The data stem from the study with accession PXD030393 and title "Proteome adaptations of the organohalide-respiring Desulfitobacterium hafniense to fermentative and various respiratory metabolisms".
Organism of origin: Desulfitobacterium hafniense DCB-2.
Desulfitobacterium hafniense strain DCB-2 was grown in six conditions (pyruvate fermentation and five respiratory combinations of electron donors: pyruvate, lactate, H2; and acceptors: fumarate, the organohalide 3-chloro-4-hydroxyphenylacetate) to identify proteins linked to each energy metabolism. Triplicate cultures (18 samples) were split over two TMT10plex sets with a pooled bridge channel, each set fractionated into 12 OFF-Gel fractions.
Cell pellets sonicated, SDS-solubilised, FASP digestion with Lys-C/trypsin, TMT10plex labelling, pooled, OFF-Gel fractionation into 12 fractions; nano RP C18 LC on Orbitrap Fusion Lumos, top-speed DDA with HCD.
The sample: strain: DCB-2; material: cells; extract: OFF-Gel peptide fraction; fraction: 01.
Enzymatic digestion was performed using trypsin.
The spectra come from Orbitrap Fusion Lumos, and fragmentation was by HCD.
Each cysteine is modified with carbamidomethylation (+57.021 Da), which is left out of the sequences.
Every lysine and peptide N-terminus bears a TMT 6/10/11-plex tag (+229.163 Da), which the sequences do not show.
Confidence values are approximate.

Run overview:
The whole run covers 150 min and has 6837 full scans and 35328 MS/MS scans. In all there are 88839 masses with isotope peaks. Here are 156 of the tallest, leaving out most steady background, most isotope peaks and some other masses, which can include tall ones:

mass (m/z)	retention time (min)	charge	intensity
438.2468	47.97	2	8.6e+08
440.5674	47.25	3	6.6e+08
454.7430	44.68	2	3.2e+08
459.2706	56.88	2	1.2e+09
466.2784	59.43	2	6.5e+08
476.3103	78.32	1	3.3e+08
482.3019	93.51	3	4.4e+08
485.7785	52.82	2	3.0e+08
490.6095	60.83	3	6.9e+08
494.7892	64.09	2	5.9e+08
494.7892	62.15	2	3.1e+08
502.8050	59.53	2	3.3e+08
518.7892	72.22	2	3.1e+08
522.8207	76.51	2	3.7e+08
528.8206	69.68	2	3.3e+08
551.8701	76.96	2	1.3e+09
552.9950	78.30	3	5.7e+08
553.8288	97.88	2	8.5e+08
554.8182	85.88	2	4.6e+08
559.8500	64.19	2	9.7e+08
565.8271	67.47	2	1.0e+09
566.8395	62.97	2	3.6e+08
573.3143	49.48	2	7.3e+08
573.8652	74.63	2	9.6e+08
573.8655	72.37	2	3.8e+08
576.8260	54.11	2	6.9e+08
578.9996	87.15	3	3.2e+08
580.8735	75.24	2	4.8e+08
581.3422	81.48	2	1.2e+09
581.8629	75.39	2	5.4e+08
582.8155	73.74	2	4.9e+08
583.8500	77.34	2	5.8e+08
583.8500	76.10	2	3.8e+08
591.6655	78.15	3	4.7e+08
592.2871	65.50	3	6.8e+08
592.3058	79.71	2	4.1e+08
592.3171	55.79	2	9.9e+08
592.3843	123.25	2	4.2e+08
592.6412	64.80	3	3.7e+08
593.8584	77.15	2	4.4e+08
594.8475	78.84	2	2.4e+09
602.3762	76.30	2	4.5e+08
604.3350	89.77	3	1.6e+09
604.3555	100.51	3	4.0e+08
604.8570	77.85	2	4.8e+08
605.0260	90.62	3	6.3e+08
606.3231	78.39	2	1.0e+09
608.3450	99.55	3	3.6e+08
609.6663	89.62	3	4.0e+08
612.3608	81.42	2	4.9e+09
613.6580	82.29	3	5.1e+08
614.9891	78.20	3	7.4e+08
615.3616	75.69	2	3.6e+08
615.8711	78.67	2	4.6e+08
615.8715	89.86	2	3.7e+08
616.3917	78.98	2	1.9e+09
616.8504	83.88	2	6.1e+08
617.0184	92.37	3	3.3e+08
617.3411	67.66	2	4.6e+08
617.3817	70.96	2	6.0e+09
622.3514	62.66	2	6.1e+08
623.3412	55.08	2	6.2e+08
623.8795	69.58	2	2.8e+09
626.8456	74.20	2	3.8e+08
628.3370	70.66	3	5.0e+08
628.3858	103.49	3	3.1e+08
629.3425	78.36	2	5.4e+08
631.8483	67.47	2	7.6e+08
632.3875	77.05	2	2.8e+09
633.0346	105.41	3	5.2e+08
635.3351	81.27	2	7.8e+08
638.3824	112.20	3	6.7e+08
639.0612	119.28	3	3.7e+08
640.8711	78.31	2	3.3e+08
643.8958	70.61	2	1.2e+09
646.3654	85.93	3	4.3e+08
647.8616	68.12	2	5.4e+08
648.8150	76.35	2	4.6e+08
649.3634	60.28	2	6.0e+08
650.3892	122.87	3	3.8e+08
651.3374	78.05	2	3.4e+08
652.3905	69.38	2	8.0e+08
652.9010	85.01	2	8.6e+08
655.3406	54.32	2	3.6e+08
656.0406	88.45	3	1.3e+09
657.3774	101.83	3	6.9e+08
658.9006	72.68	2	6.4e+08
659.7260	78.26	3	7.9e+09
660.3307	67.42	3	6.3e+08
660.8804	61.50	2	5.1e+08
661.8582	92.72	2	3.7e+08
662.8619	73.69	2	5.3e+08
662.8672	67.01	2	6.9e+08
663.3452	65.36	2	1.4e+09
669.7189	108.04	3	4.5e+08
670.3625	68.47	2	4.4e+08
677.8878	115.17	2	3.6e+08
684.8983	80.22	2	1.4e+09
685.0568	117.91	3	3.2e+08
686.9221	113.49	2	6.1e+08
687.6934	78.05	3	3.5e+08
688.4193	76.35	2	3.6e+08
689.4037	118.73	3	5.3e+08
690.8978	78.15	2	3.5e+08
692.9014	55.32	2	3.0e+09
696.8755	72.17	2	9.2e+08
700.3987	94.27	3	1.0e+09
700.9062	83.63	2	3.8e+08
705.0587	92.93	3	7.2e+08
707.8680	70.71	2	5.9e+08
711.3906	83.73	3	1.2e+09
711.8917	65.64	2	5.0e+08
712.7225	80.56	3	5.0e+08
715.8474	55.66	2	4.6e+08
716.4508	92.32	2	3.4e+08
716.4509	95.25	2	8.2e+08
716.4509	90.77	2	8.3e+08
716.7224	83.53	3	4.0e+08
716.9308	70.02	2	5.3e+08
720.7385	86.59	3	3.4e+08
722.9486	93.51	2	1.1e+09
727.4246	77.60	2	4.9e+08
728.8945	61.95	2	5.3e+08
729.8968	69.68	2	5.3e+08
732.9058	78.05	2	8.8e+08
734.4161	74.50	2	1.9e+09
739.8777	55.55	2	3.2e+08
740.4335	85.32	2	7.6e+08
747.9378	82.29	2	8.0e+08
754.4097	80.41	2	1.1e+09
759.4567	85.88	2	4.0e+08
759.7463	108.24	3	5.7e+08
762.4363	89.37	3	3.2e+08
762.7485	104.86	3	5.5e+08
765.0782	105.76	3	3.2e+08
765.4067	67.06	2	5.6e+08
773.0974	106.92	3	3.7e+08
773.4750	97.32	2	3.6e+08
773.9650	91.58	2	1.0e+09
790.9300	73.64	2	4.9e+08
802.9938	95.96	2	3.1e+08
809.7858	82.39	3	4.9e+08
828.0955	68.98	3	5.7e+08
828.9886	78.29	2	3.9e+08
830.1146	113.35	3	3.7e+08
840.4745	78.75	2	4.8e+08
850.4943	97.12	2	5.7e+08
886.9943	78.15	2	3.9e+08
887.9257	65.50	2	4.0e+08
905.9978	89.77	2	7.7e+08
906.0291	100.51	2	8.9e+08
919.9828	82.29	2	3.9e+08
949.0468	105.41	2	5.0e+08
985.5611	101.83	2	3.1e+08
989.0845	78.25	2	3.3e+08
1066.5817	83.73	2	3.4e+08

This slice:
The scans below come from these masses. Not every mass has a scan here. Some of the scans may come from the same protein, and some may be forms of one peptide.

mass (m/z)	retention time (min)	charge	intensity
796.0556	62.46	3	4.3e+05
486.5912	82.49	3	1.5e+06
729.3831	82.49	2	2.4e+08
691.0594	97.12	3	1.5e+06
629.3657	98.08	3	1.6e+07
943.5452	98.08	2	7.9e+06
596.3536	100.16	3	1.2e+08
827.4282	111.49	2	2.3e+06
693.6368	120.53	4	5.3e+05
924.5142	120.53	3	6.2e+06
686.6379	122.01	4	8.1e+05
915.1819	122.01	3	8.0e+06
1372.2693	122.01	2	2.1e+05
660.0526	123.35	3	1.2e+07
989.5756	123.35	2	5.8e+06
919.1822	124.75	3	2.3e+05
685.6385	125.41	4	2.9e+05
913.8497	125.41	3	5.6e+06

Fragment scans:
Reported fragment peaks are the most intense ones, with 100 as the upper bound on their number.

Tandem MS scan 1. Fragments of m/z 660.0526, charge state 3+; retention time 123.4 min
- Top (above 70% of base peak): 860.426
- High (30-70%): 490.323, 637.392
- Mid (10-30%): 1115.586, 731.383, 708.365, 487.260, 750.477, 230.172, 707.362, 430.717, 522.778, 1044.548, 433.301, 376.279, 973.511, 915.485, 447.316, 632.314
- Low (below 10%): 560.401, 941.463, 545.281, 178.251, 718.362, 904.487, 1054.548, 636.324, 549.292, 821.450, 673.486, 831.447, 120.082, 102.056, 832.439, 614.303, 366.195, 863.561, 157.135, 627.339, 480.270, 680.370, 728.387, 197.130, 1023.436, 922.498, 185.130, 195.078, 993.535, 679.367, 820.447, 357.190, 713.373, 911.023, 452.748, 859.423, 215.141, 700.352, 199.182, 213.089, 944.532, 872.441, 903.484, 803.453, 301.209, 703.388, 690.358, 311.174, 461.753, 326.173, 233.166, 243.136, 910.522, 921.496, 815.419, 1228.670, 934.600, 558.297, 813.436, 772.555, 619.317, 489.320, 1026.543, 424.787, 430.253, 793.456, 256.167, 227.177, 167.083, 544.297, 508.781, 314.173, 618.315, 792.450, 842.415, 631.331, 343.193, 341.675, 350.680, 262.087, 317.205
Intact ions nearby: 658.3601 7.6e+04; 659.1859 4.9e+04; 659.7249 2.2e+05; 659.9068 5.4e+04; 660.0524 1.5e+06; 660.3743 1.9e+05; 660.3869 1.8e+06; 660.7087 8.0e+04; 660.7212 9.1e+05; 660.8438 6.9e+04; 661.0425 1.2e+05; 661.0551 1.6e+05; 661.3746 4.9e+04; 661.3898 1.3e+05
Candidate sequences:
1. AEDSVEIAAILFGGK, very high, 99%
Protein: Glycine betaine methyltransferase (mtgB, Q24SP7)
Annotated peaks: {"376.279": "y1+ +K", "433.301": "y2+ +G", "490.323": "y3+ +G", "637.392": "y4+ +F", "750.477": "y5+ +L", "863.561": "y6+ +I", "934.600": "y7+ +A", "301.209": "b1+ +A", "430.253": "b2+ +E", "545.281": "b3+ +D", "632.314": "b4+ +S", "731.383": "b5+ +V", "860.426": "b6+ +E", "973.511": "b7+ +I", "1044.548": "b8+ +A", "1115.586": "b9+ +A", "1228.670": "b10+ +I", "614.303": "b4-H2O+", "713.373": "b5-H2O+", "842.415": "b6-H2O+", "1026.543": "b8-H2O+", "703.388": "a5+", "157.135": "int IA-CO", "185.130": "int IA", "199.182": "int IL-CO", "215.141": "int EI-CO", "227.177": "int IL", "243.136": "int EI", "256.167": "int IAA", "314.173": "int EIA", "102.056": "Imm-E", "120.082": "Imm-F", "230.172": "cleaved tag"}

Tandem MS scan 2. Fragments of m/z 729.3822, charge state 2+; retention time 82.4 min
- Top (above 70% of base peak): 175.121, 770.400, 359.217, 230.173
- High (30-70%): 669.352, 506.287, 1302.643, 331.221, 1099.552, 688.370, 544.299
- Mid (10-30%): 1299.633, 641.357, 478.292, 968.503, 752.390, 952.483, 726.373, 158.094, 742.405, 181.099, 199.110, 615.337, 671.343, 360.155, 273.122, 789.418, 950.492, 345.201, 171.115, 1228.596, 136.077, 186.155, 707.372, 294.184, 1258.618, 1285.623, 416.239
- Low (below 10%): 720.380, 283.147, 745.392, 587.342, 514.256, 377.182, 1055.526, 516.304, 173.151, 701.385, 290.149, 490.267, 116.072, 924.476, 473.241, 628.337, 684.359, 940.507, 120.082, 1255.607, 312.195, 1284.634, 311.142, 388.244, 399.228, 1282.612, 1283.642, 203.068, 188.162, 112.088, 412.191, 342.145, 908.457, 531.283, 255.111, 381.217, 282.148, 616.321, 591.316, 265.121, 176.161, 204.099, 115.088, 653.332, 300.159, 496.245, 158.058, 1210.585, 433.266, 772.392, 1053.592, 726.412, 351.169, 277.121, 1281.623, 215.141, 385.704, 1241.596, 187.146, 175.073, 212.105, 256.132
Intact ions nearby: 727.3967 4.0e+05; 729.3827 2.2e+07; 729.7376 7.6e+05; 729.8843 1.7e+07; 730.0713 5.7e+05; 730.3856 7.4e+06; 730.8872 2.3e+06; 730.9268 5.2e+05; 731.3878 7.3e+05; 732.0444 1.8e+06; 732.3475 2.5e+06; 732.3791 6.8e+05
Candidate sequences:
1. EFYTPTLSDR, very high, 99%
Protein: Glycine betaine methyltransferase (mtgB, Q24SP7)
Annotated peaks: {"175.121": "y1+ +R", "290.149": "y2+ +D", "377.182": "y3+ +S", "490.267": "y4+ +L", "591.316": "y5+ +T", "688.370": "y6+ +P", "789.418": "y7+ +T", "952.483": "y8+ +Y", "1099.552": "y9+ +F", "359.217": "b1+ +E", "506.287": "b2+ +F", "669.352": "b3+ +Y", "770.400": "b4+ +T", "968.503": "b6+ +PT", "1283.642": "b9+ +LSD", "158.094": "y1-NH3+", "273.122": "y2-NH3+", "360.155": "y3-NH3+", "473.241": "y4-NH3+", "671.343": "y6-NH3+", "772.392": "y7-NH3+", "752.390": "b4-H2O+", "950.492": "b6-H2O+", "331.221": "a1+", "478.292": "a2+", "641.357": "a3+", "742.405": "a4+", "940.507": "a6+", "720.380": "parent-H2O++", "171.115": "int TP-CO", "175.073": "int SD-CO", "181.099": "int TP-H2O", "187.146": "int TL-CO", "199.110": "int TP", "203.068": "int SD", "215.141": "int TL", "265.121": "int YT", "282.148": "int TPT-H2O", "283.147": "int FY-CO", "294.184": "int PTL-H2O", "300.159": "int TPT", "311.142": "int FY", "312.195": "int PTL", "399.228": "int PTLS", "412.191": "int FYT", "514.256": "int PTLSD", "112.088": "Imm-R-NH3", "120.082": "Imm-F", "136.077": "Imm-Y", "230.173": "cleaved tag", "1284.634": "b9+ M+1"}

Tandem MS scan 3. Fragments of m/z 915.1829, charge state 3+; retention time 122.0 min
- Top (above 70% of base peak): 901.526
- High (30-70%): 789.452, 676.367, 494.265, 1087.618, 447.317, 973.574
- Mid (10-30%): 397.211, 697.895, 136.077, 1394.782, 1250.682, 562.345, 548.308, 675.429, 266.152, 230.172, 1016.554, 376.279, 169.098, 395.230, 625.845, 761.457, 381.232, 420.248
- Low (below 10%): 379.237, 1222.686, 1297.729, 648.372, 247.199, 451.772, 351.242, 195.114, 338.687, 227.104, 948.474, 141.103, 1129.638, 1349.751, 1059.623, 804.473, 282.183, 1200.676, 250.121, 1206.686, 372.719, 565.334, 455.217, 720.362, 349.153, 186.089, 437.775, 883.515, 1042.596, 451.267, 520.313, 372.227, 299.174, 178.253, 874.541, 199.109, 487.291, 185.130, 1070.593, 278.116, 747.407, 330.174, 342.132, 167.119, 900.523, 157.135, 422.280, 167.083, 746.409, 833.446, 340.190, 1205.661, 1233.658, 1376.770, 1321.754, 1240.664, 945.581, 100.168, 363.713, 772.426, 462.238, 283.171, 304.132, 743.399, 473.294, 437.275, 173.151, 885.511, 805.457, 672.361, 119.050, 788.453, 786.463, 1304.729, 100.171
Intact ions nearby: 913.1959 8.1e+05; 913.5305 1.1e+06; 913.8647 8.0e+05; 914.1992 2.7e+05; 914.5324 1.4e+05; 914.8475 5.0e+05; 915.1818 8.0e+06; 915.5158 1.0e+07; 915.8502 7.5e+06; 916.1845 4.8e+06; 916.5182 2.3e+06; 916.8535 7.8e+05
Candidate sequences:
1. W(+3.99)QQILANYVPPALDPEIDAK, high, 90%
Protein: Glycine betaine methyltransferase (mtgB, Q24SP7)
Annotated peaks: {"376.279": "y1+ +K", "447.317": "y2+ +A", "562.345": "y3+ +D", "675.429": "y4+ +I", "804.473": "y5+ +E", "901.526": "y6+ +P", "451.267": "y6++", "1016.554": "y7+ +D", "1129.638": "y8+ +L", "1200.676": "y9+ +A", "1297.729": "y10+ +P", "1394.782": "y11+ +P", "697.895": "y11++", "420.248": "b1+ +W(+3.99)", "548.308": "b2+ +Q", "676.367": "b3+ +Q", "789.452": "b4+ +I", "973.574": "b6+ +LA", "1087.618": "b7+ +N", "1250.682": "b8+ +Y", "1349.751": "b9+ +V", "786.463": "y5-H2O+", "883.515": "y6-H2O+", "1376.770": "y11-H2O+", "772.426": "b4-NH3+", "885.511": "b5-NH3+", "1070.593": "b7-NH3+", "1233.658": "b8-NH3+", "520.313": "a2+", "648.372": "a3+", "761.457": "a4+", "945.581": "a6+", "1059.623": "a7+", "1222.686": "a8+", "1321.754": "a9+", "141.103": "int PA-CO", "157.135": "int LA-CO", "167.119": "int PP-CO", "169.098": "int PA", "185.130": "int LA", "186.089": "int AN", "195.114": "int PP", "199.109": "int PE-CO", "227.104": "int PE", "250.121": "int NY-CO", "266.152": "int PPA", "278.116": "int NY", "282.183": "int PAL", "299.174": "int LAN", "340.190": "int PEI", "342.132": "int DPE", "349.153": "int ANY", "379.237": "int PPAL", "397.211": "int PALD", "455.217": "int LDPE", "462.238": "int LANY", "494.265": "int PPALD", "136.077": "Imm-Y", "230.172": "cleaved tag"}

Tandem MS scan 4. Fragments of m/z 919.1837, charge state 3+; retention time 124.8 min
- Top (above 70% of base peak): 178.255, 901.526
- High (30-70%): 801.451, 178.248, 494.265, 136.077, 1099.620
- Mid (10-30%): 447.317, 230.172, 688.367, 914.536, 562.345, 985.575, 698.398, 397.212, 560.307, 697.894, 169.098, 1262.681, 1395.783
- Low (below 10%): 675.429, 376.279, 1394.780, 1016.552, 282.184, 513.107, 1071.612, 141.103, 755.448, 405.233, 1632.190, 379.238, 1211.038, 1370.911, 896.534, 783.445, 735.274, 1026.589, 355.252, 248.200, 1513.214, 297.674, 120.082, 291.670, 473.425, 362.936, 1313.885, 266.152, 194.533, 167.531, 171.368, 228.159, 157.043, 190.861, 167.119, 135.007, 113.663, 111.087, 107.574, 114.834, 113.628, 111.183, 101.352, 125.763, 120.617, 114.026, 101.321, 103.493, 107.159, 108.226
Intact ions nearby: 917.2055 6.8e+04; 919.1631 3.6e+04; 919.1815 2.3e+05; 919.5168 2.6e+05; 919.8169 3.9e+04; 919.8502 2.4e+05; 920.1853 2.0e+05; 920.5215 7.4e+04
Against scan 3, this peptide measures about 12.00 Da heavier. Recurring here: that scan's y1+, y2+, y3+, y4+, y6+, y7+, y11+ and y11++. Moved by the same mass: that scan's b2+ to 560.307, b3+ to 688.367, b4+ to 801.451, b6+ to 985.575, b7+ to 1099.620.
Candidate sequences:
1. W(+15.99)QQILANYVPPALDPEIDAK, moderate, 75%
Protein: Glycine betaine methyltransferase (mtgB, Q24SP7), if the peptide is right
Annotated peaks: {"376.279": "y1+ +K", "447.317": "y2+ +A", "562.345": "y3+ +D", "675.429": "y4+ +I", "901.526": "y6+ +PE", "1016.552": "y7+ +D", "1394.780": "y11+", "697.894": "y11++", "560.307": "b2+ +W(+15.99)Q", "688.367": "b3+ +Q", "801.451": "b4+ +I", "914.536": "b5+ +L", "985.575": "b6+ +A", "1099.620": "b7+ +N", "1262.681": "b8+ +Y", "783.445": "b4-H2O+", "896.534": "b5-H2O+", "141.103": "int PA-CO", "169.098": "int PA", "266.152": "int PPA", "282.184": "int PAL", "379.238": "int PPAL", "397.212": "int PALD", "494.265": "int PPALD", "136.077": "Imm-Y", "230.172": "cleaved tag", "698.398": "y11++ M+1", "1395.783": "y11+ M+1"}

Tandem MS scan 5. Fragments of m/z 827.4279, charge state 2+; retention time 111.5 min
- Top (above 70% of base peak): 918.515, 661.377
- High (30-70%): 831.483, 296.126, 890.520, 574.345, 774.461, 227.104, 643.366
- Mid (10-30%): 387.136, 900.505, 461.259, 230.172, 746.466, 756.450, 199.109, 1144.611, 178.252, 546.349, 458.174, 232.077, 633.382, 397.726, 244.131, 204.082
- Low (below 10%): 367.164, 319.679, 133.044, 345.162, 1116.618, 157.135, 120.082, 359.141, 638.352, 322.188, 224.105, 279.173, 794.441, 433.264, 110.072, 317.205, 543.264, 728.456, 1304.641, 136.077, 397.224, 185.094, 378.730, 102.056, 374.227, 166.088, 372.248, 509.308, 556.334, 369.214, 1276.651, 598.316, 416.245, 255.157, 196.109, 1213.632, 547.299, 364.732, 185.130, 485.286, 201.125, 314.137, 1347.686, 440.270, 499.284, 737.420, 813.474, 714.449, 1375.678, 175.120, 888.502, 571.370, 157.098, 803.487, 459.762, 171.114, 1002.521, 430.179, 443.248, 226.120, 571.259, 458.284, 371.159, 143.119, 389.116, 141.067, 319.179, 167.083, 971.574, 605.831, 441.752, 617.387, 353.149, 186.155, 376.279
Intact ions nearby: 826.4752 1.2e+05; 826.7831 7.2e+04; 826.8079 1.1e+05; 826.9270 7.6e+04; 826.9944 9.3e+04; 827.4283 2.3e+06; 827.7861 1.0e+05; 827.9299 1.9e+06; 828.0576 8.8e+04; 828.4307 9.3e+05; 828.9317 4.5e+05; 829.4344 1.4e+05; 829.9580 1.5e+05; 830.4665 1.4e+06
Candidate sequences:
1. SGSLSIGSPECALF, very high, 99%
Protein: Glycine betaine methyltransferase (mtgB, Q24SP7)
Annotated peaks: {"166.088": "y1+ +F", "279.173": "y2+ +L", "317.205": "b1+ +S", "374.227": "b2+ +G", "461.259": "b3+ +S", "574.345": "b4+ +L", "661.377": "b5+ +S", "774.461": "b6+ +I", "831.483": "b7+ +G", "918.515": "b8+ +S", "1144.611": "b10+ +PE", "1304.641": "b11+ +C", "1375.678": "b12+ +A", "443.248": "b3-H2O+", "556.334": "b4-H2O+", "643.366": "b5-H2O+", "756.450": "b6-H2O+", "813.474": "b7-H2O+", "900.505": "b8-H2O+", "433.264": "a3+", "546.349": "a4+", "633.382": "a5+", "746.466": "a6+", "803.487": "a7+", "890.520": "a8+", "1116.618": "a10+", "1276.651": "a11+", "1347.686": "a12+", "143.119": "int IG-CO", "157.098": "int SP-CO", "157.135": "int AL-CO", "167.083": "int SP-H2O", "171.114": "int IG", "185.094": "int SP", "185.130": "int AL", "199.109": "int PE-CO", "201.125": "int SL", "204.082": "int CA-CO", "227.104": "int PE", "232.077": "int CA", "296.126": "int SPE-H2O", "314.137": "int SPE", "345.162": "int CAL", "371.159": "int GSPE", "387.136": "int PEC", "458.174": "int PECA", "571.259": "int PECAL", "102.056": "Imm-E", "120.082": "Imm-F", "133.044": "Imm-C(cam)", "230.172": "cleaved tag"}

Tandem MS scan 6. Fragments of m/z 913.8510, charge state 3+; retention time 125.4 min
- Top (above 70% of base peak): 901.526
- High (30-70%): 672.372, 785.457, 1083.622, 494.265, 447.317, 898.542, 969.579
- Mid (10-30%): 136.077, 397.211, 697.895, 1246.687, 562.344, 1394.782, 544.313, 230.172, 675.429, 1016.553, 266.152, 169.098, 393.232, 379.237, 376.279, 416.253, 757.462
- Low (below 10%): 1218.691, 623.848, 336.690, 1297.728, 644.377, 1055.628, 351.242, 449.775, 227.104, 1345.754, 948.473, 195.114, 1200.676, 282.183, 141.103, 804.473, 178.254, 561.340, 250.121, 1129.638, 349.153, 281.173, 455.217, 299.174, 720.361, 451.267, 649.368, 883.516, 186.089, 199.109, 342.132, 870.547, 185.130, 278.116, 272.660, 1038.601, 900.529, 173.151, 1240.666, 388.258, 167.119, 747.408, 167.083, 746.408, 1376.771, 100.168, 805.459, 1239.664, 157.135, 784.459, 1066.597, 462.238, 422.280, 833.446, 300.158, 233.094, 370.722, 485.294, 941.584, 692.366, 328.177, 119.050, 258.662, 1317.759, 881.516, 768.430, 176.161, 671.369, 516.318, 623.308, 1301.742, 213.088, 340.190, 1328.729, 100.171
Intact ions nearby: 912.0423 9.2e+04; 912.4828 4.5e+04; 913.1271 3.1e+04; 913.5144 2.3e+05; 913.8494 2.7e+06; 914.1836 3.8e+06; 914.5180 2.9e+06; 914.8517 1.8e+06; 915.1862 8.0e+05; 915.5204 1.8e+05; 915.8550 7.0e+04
Against scan 3, the neutral mass is about 4.00 Da lighter. Recurring here: scan 3's y6+, y6++, y7+, y8+, y9+, y10+, y11+ and y11++. Shifted by that mass: that scan's b1+ to 416.253, b2+ to 544.313, b3+ to 672.372, b4+ to 785.457, b6+ to 969.579.
Candidate sequences:
1. WQQILANYVPPALDPEIDAK, very high, 99%
Protein: Glycine betaine methyltransferase (mtgB, Q24SP7)
Annotated peaks: {"376.279": "y1+ +K", "447.317": "y2+ +A", "562.344": "y3+ +D", "675.429": "y4+ +I", "804.473": "y5+ +E", "901.526": "y6+ +P", "451.267": "y6++", "1016.553": "y7+ +D", "1129.638": "y8+ +L", "1200.676": "y9+ +A", "1297.728": "y10+ +P", "649.368": "y10++", "1394.782": "y11+ +P", "697.895": "y11++", "416.253": "b1+ +W", "544.313": "b2+ +Q", "672.372": "b3+ +Q", "785.457": "b4+ +I", "898.542": "b5+ +L", "969.579": "b6+ +A", "1083.622": "b7+ +N", "1246.687": "b8+ +Y", "1345.754": "b9+ +V", "883.516": "y6-H2O+", "1376.771": "y11-H2O+", "768.430": "b4-NH3+", "881.516": "b5-NH3+", "1066.597": "b7-NH3+", "1328.729": "b9-NH3+", "388.258": "a1+", "516.318": "a2+", "644.377": "a3+", "757.462": "a4+", "870.547": "a5+", "941.584": "a6+", "1055.628": "a7+", "1218.691": "a8+", "1317.759": "a9+", "141.103": "int PA-CO", "157.135": "int LA-CO", "167.119": "int PP-CO", "169.098": "int PA", "185.130": "int LA", "186.089": "int AN", "195.114": "int PP", "199.109": "int PE-CO", "213.088": "int DP", "227.104": "int PE", "250.121": "int NY-CO", "266.152": "int PPA", "278.116": "int NY", "282.183": "int PAL", "299.174": "int LAN", "300.158": "int ALD", "340.190": "int PEI", "342.132": "int DPE", "349.153": "int ANY", "379.237": "int PPAL", "397.211": "int PALD", "455.217": "int LDPE", "462.238": "int LANY", "494.265": "int PPALD", "623.308": "int PALDPE", "136.077": "Imm-Y", "230.172": "cleaved tag"}

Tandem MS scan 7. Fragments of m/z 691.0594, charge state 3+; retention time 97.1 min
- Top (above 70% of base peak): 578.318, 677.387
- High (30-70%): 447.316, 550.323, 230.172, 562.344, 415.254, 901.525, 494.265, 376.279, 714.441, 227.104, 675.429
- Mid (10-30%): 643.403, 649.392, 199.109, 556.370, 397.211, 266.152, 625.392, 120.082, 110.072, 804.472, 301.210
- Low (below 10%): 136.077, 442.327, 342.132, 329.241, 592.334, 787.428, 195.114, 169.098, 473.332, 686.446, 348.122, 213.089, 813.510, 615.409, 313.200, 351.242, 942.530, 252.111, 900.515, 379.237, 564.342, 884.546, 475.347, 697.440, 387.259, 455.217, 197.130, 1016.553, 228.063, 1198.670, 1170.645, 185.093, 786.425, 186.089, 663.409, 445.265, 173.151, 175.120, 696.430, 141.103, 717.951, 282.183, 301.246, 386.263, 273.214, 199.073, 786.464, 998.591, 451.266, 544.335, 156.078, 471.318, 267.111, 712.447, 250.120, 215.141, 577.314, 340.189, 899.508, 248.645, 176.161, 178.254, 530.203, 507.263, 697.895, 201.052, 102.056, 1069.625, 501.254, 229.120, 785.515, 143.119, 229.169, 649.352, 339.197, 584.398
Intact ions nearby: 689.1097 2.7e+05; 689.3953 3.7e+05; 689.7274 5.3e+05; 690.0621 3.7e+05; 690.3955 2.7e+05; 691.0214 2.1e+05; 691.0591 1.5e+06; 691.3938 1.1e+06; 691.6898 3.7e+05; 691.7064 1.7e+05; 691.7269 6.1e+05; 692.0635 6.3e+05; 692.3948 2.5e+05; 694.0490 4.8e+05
Against scan 6, this peptide measures about 668.37 Da lighter. The peaks in common include scan 6's y2+, y3+, y4+, y5+, y6+, y6++, y7+ and y11++. Moved by the same mass: that scan's b6+ to 301.210 (b1+ here), b7+ to 415.254 (b2+ here), b8+ to 578.318 (b3+ here), b9+ to 677.387 (b4+ here).
Candidate sequences:
1. ANYVPPALDPEIDAK, very high, 99%
Protein: Glycine betaine methyltransferase (mtgB, Q24SP7)
Annotated peaks: {"376.279": "y1+ +K", "447.316": "y2+ +A", "562.344": "y3+ +D", "675.429": "y4+ +I", "804.472": "y5+ +E", "901.525": "y6+ +P", "451.266": "y6++", "1016.553": "y7+ +D", "697.895": "y11++", "301.210": "b1+ +A", "415.254": "b2+ +N", "578.318": "b3+ +Y", "677.387": "b4+ +V", "942.530": "b7+ +PPA", "1170.645": "b9+ +LD", "544.335": "y3-H2O+", "786.464": "y5-H2O+", "592.334": "y9-NH3++", "273.214": "a1+", "387.259": "a2+", "550.323": "a3+", "649.392": "a4+", "141.103": "int PA-CO", "169.098": "int PA", "185.093": "int DP-CO", "195.114": "int PP", "197.130": "int VP", "199.109": "int PE-CO", "213.089": "int DP", "227.104": "int PE", "229.120": "int LD", "266.152": "int PPA", "282.183": "int PAL", "340.189": "int PEI", "342.132": "int DPE", "379.237": "int PPAL", "397.211": "int PALD", "455.217": "int LDPE", "494.265": "int PPALD", "102.056": "Imm-E", "136.077": "Imm-Y", "230.172": "cleaved tag"}

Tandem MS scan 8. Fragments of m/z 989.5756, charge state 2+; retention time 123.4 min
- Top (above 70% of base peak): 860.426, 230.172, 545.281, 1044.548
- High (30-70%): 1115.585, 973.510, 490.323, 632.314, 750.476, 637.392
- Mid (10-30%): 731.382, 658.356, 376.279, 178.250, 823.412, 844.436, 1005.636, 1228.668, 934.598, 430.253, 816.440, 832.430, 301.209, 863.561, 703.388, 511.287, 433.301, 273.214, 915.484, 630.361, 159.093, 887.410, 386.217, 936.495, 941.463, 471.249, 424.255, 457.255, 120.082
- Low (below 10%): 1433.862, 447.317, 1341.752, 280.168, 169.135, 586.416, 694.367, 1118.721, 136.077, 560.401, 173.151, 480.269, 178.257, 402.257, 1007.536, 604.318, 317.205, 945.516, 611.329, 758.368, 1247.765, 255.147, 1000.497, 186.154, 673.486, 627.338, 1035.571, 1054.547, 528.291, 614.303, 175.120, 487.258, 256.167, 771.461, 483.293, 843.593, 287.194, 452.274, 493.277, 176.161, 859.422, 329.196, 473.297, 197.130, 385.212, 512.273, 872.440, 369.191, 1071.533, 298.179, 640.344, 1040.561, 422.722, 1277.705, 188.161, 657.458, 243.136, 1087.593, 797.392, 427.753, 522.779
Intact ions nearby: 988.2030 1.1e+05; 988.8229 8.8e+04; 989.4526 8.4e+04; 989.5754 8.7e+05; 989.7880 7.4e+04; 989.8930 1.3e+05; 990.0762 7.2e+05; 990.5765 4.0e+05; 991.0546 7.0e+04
Same neutral mass as scan 1, at another charge and at about the same time. The peaks in common include that scan's b10+, y1+, y2+, y3+, y4+, y5+, y6+ and y7+.
Candidate sequences:
1. AEDSVEIAAILFGGK, very high, 99%
Protein: Glycine betaine methyltransferase (mtgB, Q24SP7)
Annotated peaks: {"376.279": "y1+ +K", "433.301": "y2+ +G", "490.323": "y3+ +G", "637.392": "y4+ +F", "750.476": "y5+ +L", "863.561": "y6+ +I", "934.598": "y7+ +A", "1005.636": "y8+ +A", "1118.721": "y9+ +I", "1247.765": "y10+ +E", "1433.862": "y12+ +SV", "301.209": "b1+ +A", "430.253": "b2+ +E", "545.281": "b3+ +D", "632.314": "b4+ +S", "731.382": "b5+ +V", "860.426": "b6+ +E", "973.510": "b7+ +I", "1044.548": "b8+ +A", "1115.585": "b9+ +A", "1228.668": "b10+ +I", "1341.752": "b11+ +L", "473.297": "y3-NH3+", "614.303": "b4-H2O+", "273.214": "a1+", "402.257": "a2+", "604.318": "a4+", "703.388": "a5+", "832.430": "a6+", "945.516": "a7+", "1087.593": "a9+", "243.136": "int EI", "256.167": "int IAA", "385.212": "int EIAA", "120.082": "Imm-F", "230.172": "cleaved tag"}

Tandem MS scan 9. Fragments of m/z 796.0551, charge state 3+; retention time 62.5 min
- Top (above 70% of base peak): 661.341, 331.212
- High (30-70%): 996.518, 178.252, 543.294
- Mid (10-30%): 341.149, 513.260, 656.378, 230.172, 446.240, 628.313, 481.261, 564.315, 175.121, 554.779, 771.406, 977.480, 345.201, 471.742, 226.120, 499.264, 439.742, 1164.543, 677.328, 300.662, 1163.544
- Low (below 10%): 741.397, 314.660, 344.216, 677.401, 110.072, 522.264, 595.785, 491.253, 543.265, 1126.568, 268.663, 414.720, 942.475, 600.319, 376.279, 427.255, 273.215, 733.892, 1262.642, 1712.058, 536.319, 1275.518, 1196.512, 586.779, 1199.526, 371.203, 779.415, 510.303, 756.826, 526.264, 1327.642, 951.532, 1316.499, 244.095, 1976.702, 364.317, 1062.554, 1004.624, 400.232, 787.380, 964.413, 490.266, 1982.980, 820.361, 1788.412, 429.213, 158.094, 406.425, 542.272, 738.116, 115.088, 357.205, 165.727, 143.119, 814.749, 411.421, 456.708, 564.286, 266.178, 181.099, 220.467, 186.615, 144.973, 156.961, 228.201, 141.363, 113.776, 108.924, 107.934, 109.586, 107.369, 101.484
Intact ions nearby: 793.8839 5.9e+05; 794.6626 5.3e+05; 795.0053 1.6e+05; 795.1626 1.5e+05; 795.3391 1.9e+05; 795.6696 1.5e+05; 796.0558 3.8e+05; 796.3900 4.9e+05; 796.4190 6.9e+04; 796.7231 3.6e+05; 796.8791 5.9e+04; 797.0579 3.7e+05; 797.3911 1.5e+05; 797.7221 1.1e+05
Candidate sequences:
1. NM(+15.99)HLSGGTM(+15.99)AEPQDIPDGVR, very high, 99%
Protein: Glycine betaine methyltransferase (mtgB, Q24SP7)
Annotated peaks: {"175.121": "y1+ +R", "331.212": "y3+ +GV", "446.240": "y4+ +D", "543.294": "y5+ +P", "656.378": "y6+ +I", "771.406": "y7+ +D", "996.518": "y9+ +PQ", "344.216": "b1+ +N", "491.253": "b2+ +M(+15.99)", "628.313": "b3+ +H", "314.660": "b3++", "741.397": "b4+ +L", "371.203": "b4++", "414.720": "b5++ +S", "942.475": "b7+ +GG", "471.742": "b7++", "522.264": "b8++ +T", "595.785": "b9++ +M(+15.99)", "158.094": "y1-NH3+", "429.213": "y4-NH3+", "526.264": "y5-NH3+", "427.255": "b2-CH4SO+", "564.315": "b3-CH4SO+", "677.401": "b4-CH4SO+", "513.260": "b8-H2O++", "1126.568": "b9-CH4SO+", "586.779": "b9-H2O++", "600.319": "a3+", "226.120": "int PQ", "244.095": "int QD", "341.149": "int PQD", "110.072": "Imm-H", "230.172": "cleaved tag"}

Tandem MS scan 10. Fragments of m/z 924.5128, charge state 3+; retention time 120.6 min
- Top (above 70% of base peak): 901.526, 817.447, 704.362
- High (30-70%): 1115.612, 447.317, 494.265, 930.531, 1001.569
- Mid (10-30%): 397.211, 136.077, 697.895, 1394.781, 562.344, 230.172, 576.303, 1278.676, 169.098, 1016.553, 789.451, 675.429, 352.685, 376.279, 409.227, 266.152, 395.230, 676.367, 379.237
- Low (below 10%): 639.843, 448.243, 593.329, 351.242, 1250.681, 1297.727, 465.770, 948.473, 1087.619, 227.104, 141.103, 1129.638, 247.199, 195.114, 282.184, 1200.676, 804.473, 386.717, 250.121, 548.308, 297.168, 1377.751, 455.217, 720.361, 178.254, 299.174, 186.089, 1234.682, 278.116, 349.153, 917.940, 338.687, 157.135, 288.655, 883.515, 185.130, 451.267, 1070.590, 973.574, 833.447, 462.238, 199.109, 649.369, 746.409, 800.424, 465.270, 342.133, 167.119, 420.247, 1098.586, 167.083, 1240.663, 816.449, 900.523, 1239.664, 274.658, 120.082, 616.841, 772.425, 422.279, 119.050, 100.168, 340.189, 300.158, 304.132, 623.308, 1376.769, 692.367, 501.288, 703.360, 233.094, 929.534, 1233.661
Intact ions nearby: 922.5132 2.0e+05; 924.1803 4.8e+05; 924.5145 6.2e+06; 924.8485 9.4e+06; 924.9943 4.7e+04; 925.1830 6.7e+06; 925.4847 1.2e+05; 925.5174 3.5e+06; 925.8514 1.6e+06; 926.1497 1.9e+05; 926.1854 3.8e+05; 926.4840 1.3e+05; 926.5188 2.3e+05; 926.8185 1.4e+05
Relative to scan 6, the neutral mass is about 31.99 Da heavier. The peaks in common include scan 6's y6++, y7+, y8+, y9+, y10+, y10++, y11+ and y11++. Moved by the same mass: scan 6's b1+ to 448.243, b2+ to 576.303, b3+ to 704.362, b4+ to 817.447, b5+ to 930.531.
Candidate sequences:
1. W(+31.99)QQILANYVPPALDPEIDAK, high, 90%
Protein: Glycine betaine methyltransferase (mtgB, Q24SP7)
Annotated peaks: {"376.279": "y1+ +K", "447.317": "y2+ +A", "562.344": "y3+ +D", "675.429": "y4+ +I", "804.473": "y5+ +E", "901.526": "y6+ +P", "451.267": "y6++", "1016.553": "y7+ +D", "1129.638": "y8+ +L", "1200.676": "y9+ +A", "1297.727": "y10+ +P", "649.369": "y10++", "1394.781": "y11+ +P", "697.895": "y11++", "448.243": "b1+ +W(+31.99)", "576.303": "b2+ +Q", "704.362": "b3+ +Q", "817.447": "b4+ +I", "930.531": "b5+ +L", "1001.569": "b6+ +A", "1115.612": "b7+ +N", "1278.676": "b8+ +Y", "1377.751": "b9+ +V", "883.515": "y6-H2O+", "1376.769": "y11-H2O+", "800.424": "b4-NH3+", "1098.586": "b7-NH3+", "420.247": "a1+", "548.308": "a2+", "676.367": "a3+", "789.451": "a4+", "973.574": "a6+", "1087.619": "a7+", "1250.681": "a8+", "141.103": "int PA-CO", "157.135": "int LA-CO", "167.119": "int PP-CO", "169.098": "int PA", "185.130": "int LA", "186.089": "int AN", "195.114": "int PP", "199.109": "int PE-CO", "227.104": "int PE", "250.121": "int NY-CO", "266.152": "int PPA", "278.116": "int NY", "282.184": "int PAL", "299.174": "int LAN", "300.158": "int ALD", "340.189": "int PEI", "342.133": "int DPE", "349.153": "int ANY", "379.237": "int PPAL", "397.211": "int PALD", "455.217": "int LDPE", "462.238": "int LANY", "494.265": "int PPALD", "623.308": "int PALDPE", "136.077": "Imm-Y", "230.172": "cleaved tag"}

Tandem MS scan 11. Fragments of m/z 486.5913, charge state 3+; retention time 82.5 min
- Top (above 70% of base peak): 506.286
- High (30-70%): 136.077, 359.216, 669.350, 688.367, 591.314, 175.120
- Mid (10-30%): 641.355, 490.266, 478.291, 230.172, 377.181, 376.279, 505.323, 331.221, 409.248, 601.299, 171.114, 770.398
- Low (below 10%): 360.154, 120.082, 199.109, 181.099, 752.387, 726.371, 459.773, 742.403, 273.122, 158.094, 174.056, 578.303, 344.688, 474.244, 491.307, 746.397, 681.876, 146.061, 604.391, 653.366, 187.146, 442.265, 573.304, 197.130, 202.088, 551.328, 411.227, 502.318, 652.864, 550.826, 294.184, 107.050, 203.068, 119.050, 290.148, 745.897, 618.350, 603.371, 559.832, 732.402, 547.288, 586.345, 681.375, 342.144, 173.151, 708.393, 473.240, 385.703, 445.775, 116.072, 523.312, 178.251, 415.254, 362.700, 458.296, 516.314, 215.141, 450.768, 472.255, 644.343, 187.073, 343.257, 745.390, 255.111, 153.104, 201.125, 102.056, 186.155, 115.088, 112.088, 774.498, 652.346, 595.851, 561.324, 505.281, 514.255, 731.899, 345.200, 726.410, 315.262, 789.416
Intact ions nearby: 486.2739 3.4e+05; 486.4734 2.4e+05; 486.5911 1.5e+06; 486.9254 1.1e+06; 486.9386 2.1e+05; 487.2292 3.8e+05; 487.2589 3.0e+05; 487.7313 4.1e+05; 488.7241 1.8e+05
Same neutral mass as scan 2, in a different charge state and at about the same time. Shared peaks include scan 2's b4+, y1+, y2+, y3+, y4+, y5+, y6+ and y7+.
Candidate sequences:
1. EFYTPTLSDR, very high, 99%
Protein: Glycine betaine methyltransferase (mtgB, Q24SP7)
Annotated peaks: {"175.120": "y1+ +R", "290.148": "y2+ +D", "377.181": "y3+ +S", "490.266": "y4+ +L", "591.314": "y5+ +T", "688.367": "y6+ +P", "344.688": "y6++", "789.416": "y7+ +T", "359.216": "b1+ +E", "506.286": "b2+ +F", "669.350": "b3+ +Y", "770.398": "b4+ +T", "158.094": "y1-NH3+", "273.122": "y2-NH3+", "360.154": "y3-NH3+", "472.255": "y4-H2O+", "473.240": "y4-NH3+", "573.304": "y5-H2O+", "752.387": "b4-H2O+", "331.221": "a1+", "478.291": "a2+", "641.355": "a3+", "742.403": "a4+", "171.114": "int TP-CO", "181.099": "int TP-H2O", "187.146": "int TL-CO", "197.130": "int TL-H2O", "199.109": "int TP", "201.125": "int LS", "203.068": "int SD", "215.141": "int TL", "514.255": "int PTLSD", "102.056": "Imm-E", "112.088": "Imm-R-NH3", "120.082": "Imm-F", "136.077": "Imm-Y", "230.172": "cleaved tag"}

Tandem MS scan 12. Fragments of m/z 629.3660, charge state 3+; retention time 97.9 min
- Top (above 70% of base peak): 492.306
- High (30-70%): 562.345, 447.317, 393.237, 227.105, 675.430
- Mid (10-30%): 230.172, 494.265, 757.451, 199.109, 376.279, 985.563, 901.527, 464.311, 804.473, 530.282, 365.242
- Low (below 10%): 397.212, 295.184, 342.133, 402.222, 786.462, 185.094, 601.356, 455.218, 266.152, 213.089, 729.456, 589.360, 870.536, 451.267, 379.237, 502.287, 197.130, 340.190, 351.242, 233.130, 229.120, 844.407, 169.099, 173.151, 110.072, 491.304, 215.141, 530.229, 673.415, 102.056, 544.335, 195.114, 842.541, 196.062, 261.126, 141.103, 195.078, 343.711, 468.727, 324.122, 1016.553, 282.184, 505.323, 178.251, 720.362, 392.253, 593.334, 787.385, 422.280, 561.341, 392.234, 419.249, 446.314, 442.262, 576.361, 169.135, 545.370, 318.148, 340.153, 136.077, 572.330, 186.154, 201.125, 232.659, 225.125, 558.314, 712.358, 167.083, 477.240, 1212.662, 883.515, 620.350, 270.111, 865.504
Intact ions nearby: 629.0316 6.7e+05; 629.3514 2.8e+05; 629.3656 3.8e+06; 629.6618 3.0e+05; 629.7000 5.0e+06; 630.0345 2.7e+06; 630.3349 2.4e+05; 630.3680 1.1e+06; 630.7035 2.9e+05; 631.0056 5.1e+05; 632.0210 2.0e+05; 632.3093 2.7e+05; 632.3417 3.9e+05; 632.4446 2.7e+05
Compared with scan 7, the neutral mass is about 185.08 Da lighter. Recurring here: that scan's y1+, y2+, y3+, y4+, y5+, y6+, y6++ and y7+. Moved by the same mass: that scan's b3+ to 393.237 (b1+ here), b4+ to 492.306 (b2+ here), b7+ to 757.451 (b5+ here), b9+ to 985.563 (b7+ here).
Candidate sequences:
1. YVPPALDPEIDAK, very high, 99%
Protein: Glycine betaine methyltransferase (mtgB, Q24SP7)
Annotated peaks: {"376.279": "y1+ +K", "447.317": "y2+ +A", "562.345": "y3+ +D", "675.430": "y4+ +I", "804.473": "y5+ +E", "901.527": "y6+ +P", "451.267": "y6++", "1016.553": "y7+ +D", "393.237": "b1+ +Y", "492.306": "b2+ +V", "589.360": "b3+ +P", "757.451": "b5+ +PA", "870.536": "b6+ +L", "985.563": "b7+ +D", "544.335": "y3-H2O+", "786.462": "y5-H2O+", "883.515": "y6-H2O+", "442.262": "y6-H2O++", "365.242": "a1+", "464.311": "a2+", "729.456": "a5+", "842.541": "a6+", "141.103": "int PA-CO", "169.099": "int PA", "169.135": "int VP-CO", "185.094": "int DP-CO", "195.114": "int PP", "197.130": "int VP", "199.109": "int PE-CO", "201.125": "int LD-CO", "213.089": "int DP", "227.105": "int PE", "229.120": "int LD", "266.152": "int PPA", "282.184": "int PAL", "324.122": "int DPE-H2O", "340.190": "int PEI", "342.133": "int DPE", "379.237": "int PPAL", "397.212": "int PALD", "455.218": "int LDPE", "494.265": "int PPALD", "102.056": "Imm-E", "136.077": "Imm-Y", "230.172": "cleaved tag"}

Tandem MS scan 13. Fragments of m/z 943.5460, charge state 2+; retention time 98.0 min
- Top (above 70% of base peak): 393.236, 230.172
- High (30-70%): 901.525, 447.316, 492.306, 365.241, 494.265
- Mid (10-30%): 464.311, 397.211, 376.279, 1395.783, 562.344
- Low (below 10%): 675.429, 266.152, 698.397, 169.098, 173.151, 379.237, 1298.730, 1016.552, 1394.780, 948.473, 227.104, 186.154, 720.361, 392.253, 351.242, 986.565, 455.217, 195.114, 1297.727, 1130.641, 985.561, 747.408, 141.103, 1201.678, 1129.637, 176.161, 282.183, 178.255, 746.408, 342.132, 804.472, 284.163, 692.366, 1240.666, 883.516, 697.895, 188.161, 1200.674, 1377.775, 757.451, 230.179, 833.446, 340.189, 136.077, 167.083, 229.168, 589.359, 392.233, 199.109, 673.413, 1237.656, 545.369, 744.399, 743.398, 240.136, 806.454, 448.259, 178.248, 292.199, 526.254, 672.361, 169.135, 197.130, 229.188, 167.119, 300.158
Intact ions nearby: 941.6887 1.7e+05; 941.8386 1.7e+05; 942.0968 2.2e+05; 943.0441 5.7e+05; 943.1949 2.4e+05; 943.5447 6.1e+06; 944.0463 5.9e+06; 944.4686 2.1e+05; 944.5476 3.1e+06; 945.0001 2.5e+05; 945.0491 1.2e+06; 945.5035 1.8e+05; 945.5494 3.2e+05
Same neutral mass as scan 12, in a different charge state and at about the same time. Shared peaks include that scan's b7+, y1+, y2+, y3+, y4+, y5+, y6+ and y7+.
Candidate sequences:
1. YVPPALDPEIDAK, very high, 99%
Protein: Glycine betaine methyltransferase (mtgB, Q24SP7)
Annotated peaks: {"376.279": "y1+ +K", "447.316": "y2+ +A", "562.344": "y3+ +D", "675.429": "y4+ +I", "804.472": "y5+ +E", "901.525": "y6+ +P", "1016.552": "y7+ +D", "1129.637": "y8+ +L", "1200.674": "y9+ +A", "1297.727": "y10+ +P", "1394.780": "y11+ +P", "697.895": "y11++", "393.236": "b1+ +Y", "492.306": "b2+ +V", "589.359": "b3+ +P", "757.451": "b5+ +PA", "985.561": "b7+ +LD", "883.516": "y6-H2O+", "365.241": "a1+", "464.311": "a2+", "141.103": "int PA-CO", "167.119": "int PP-CO", "169.098": "int PA", "169.135": "int VP-CO", "195.114": "int PP", "197.130": "int VP", "199.109": "int PE-CO", "227.104": "int PE", "266.152": "int PPA", "282.183": "int PAL", "300.158": "int ALD", "340.189": "int PEI", "342.132": "int DPE", "379.237": "int PPAL", "397.211": "int PALD", "455.217": "int LDPE", "494.265": "int PPALD", "526.254": "int PEIDA", "136.077": "Imm-Y", "230.172": "cleaved tag", "1130.641": "y8+ M+1"}

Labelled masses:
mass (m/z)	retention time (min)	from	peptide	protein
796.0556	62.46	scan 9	NM(+15.99)HLSGGTM(+15.99)AEPQDIPDGVR	mtgB
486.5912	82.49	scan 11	EFYTPTLSDR	mtgB
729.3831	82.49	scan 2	EFYTPTLSDR	mtgB
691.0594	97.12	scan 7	ANYVPPALDPEIDAK	mtgB
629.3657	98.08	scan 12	YVPPALDPEIDAK	mtgB
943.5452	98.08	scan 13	YVPPALDPEIDAK	mtgB
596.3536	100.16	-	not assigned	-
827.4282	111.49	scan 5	SGSLSIGSPECALF	mtgB
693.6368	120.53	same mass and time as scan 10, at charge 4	W(+31.99)QQILANYVPPALDPEIDAK	mtgB
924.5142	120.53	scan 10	W(+31.99)QQILANYVPPALDPEIDAK	mtgB
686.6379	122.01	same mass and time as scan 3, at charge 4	W(+3.99)QQILANYVPPALDPEIDAK	mtgB
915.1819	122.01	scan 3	W(+3.99)QQILANYVPPALDPEIDAK	mtgB
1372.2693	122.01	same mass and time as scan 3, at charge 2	W(+3.99)QQILANYVPPALDPEIDAK	mtgB
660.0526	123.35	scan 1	AEDSVEIAAILFGGK	mtgB
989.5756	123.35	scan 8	AEDSVEIAAILFGGK	mtgB
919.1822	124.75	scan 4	W(+15.99)QQILANYVPPALDPEIDAK (uncertain)	mtgB, if the peptide is right
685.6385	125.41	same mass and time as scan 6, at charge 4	WQQILANYVPPALDPEIDAK	mtgB
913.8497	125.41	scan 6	WQQILANYVPPALDPEIDAK	mtgB

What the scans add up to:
- Scans 1, 2, 3, 5, 6, 7, 8, 9, 10, 11, 12 and 13: 7 peptides of Glycine betaine methyltransferase (mtgB, Q24SP7). These scans cover residues 129-148, 174-188, 283-296, 415-424 and 445-464 of its 479 residues. Scan 4 may belong here too.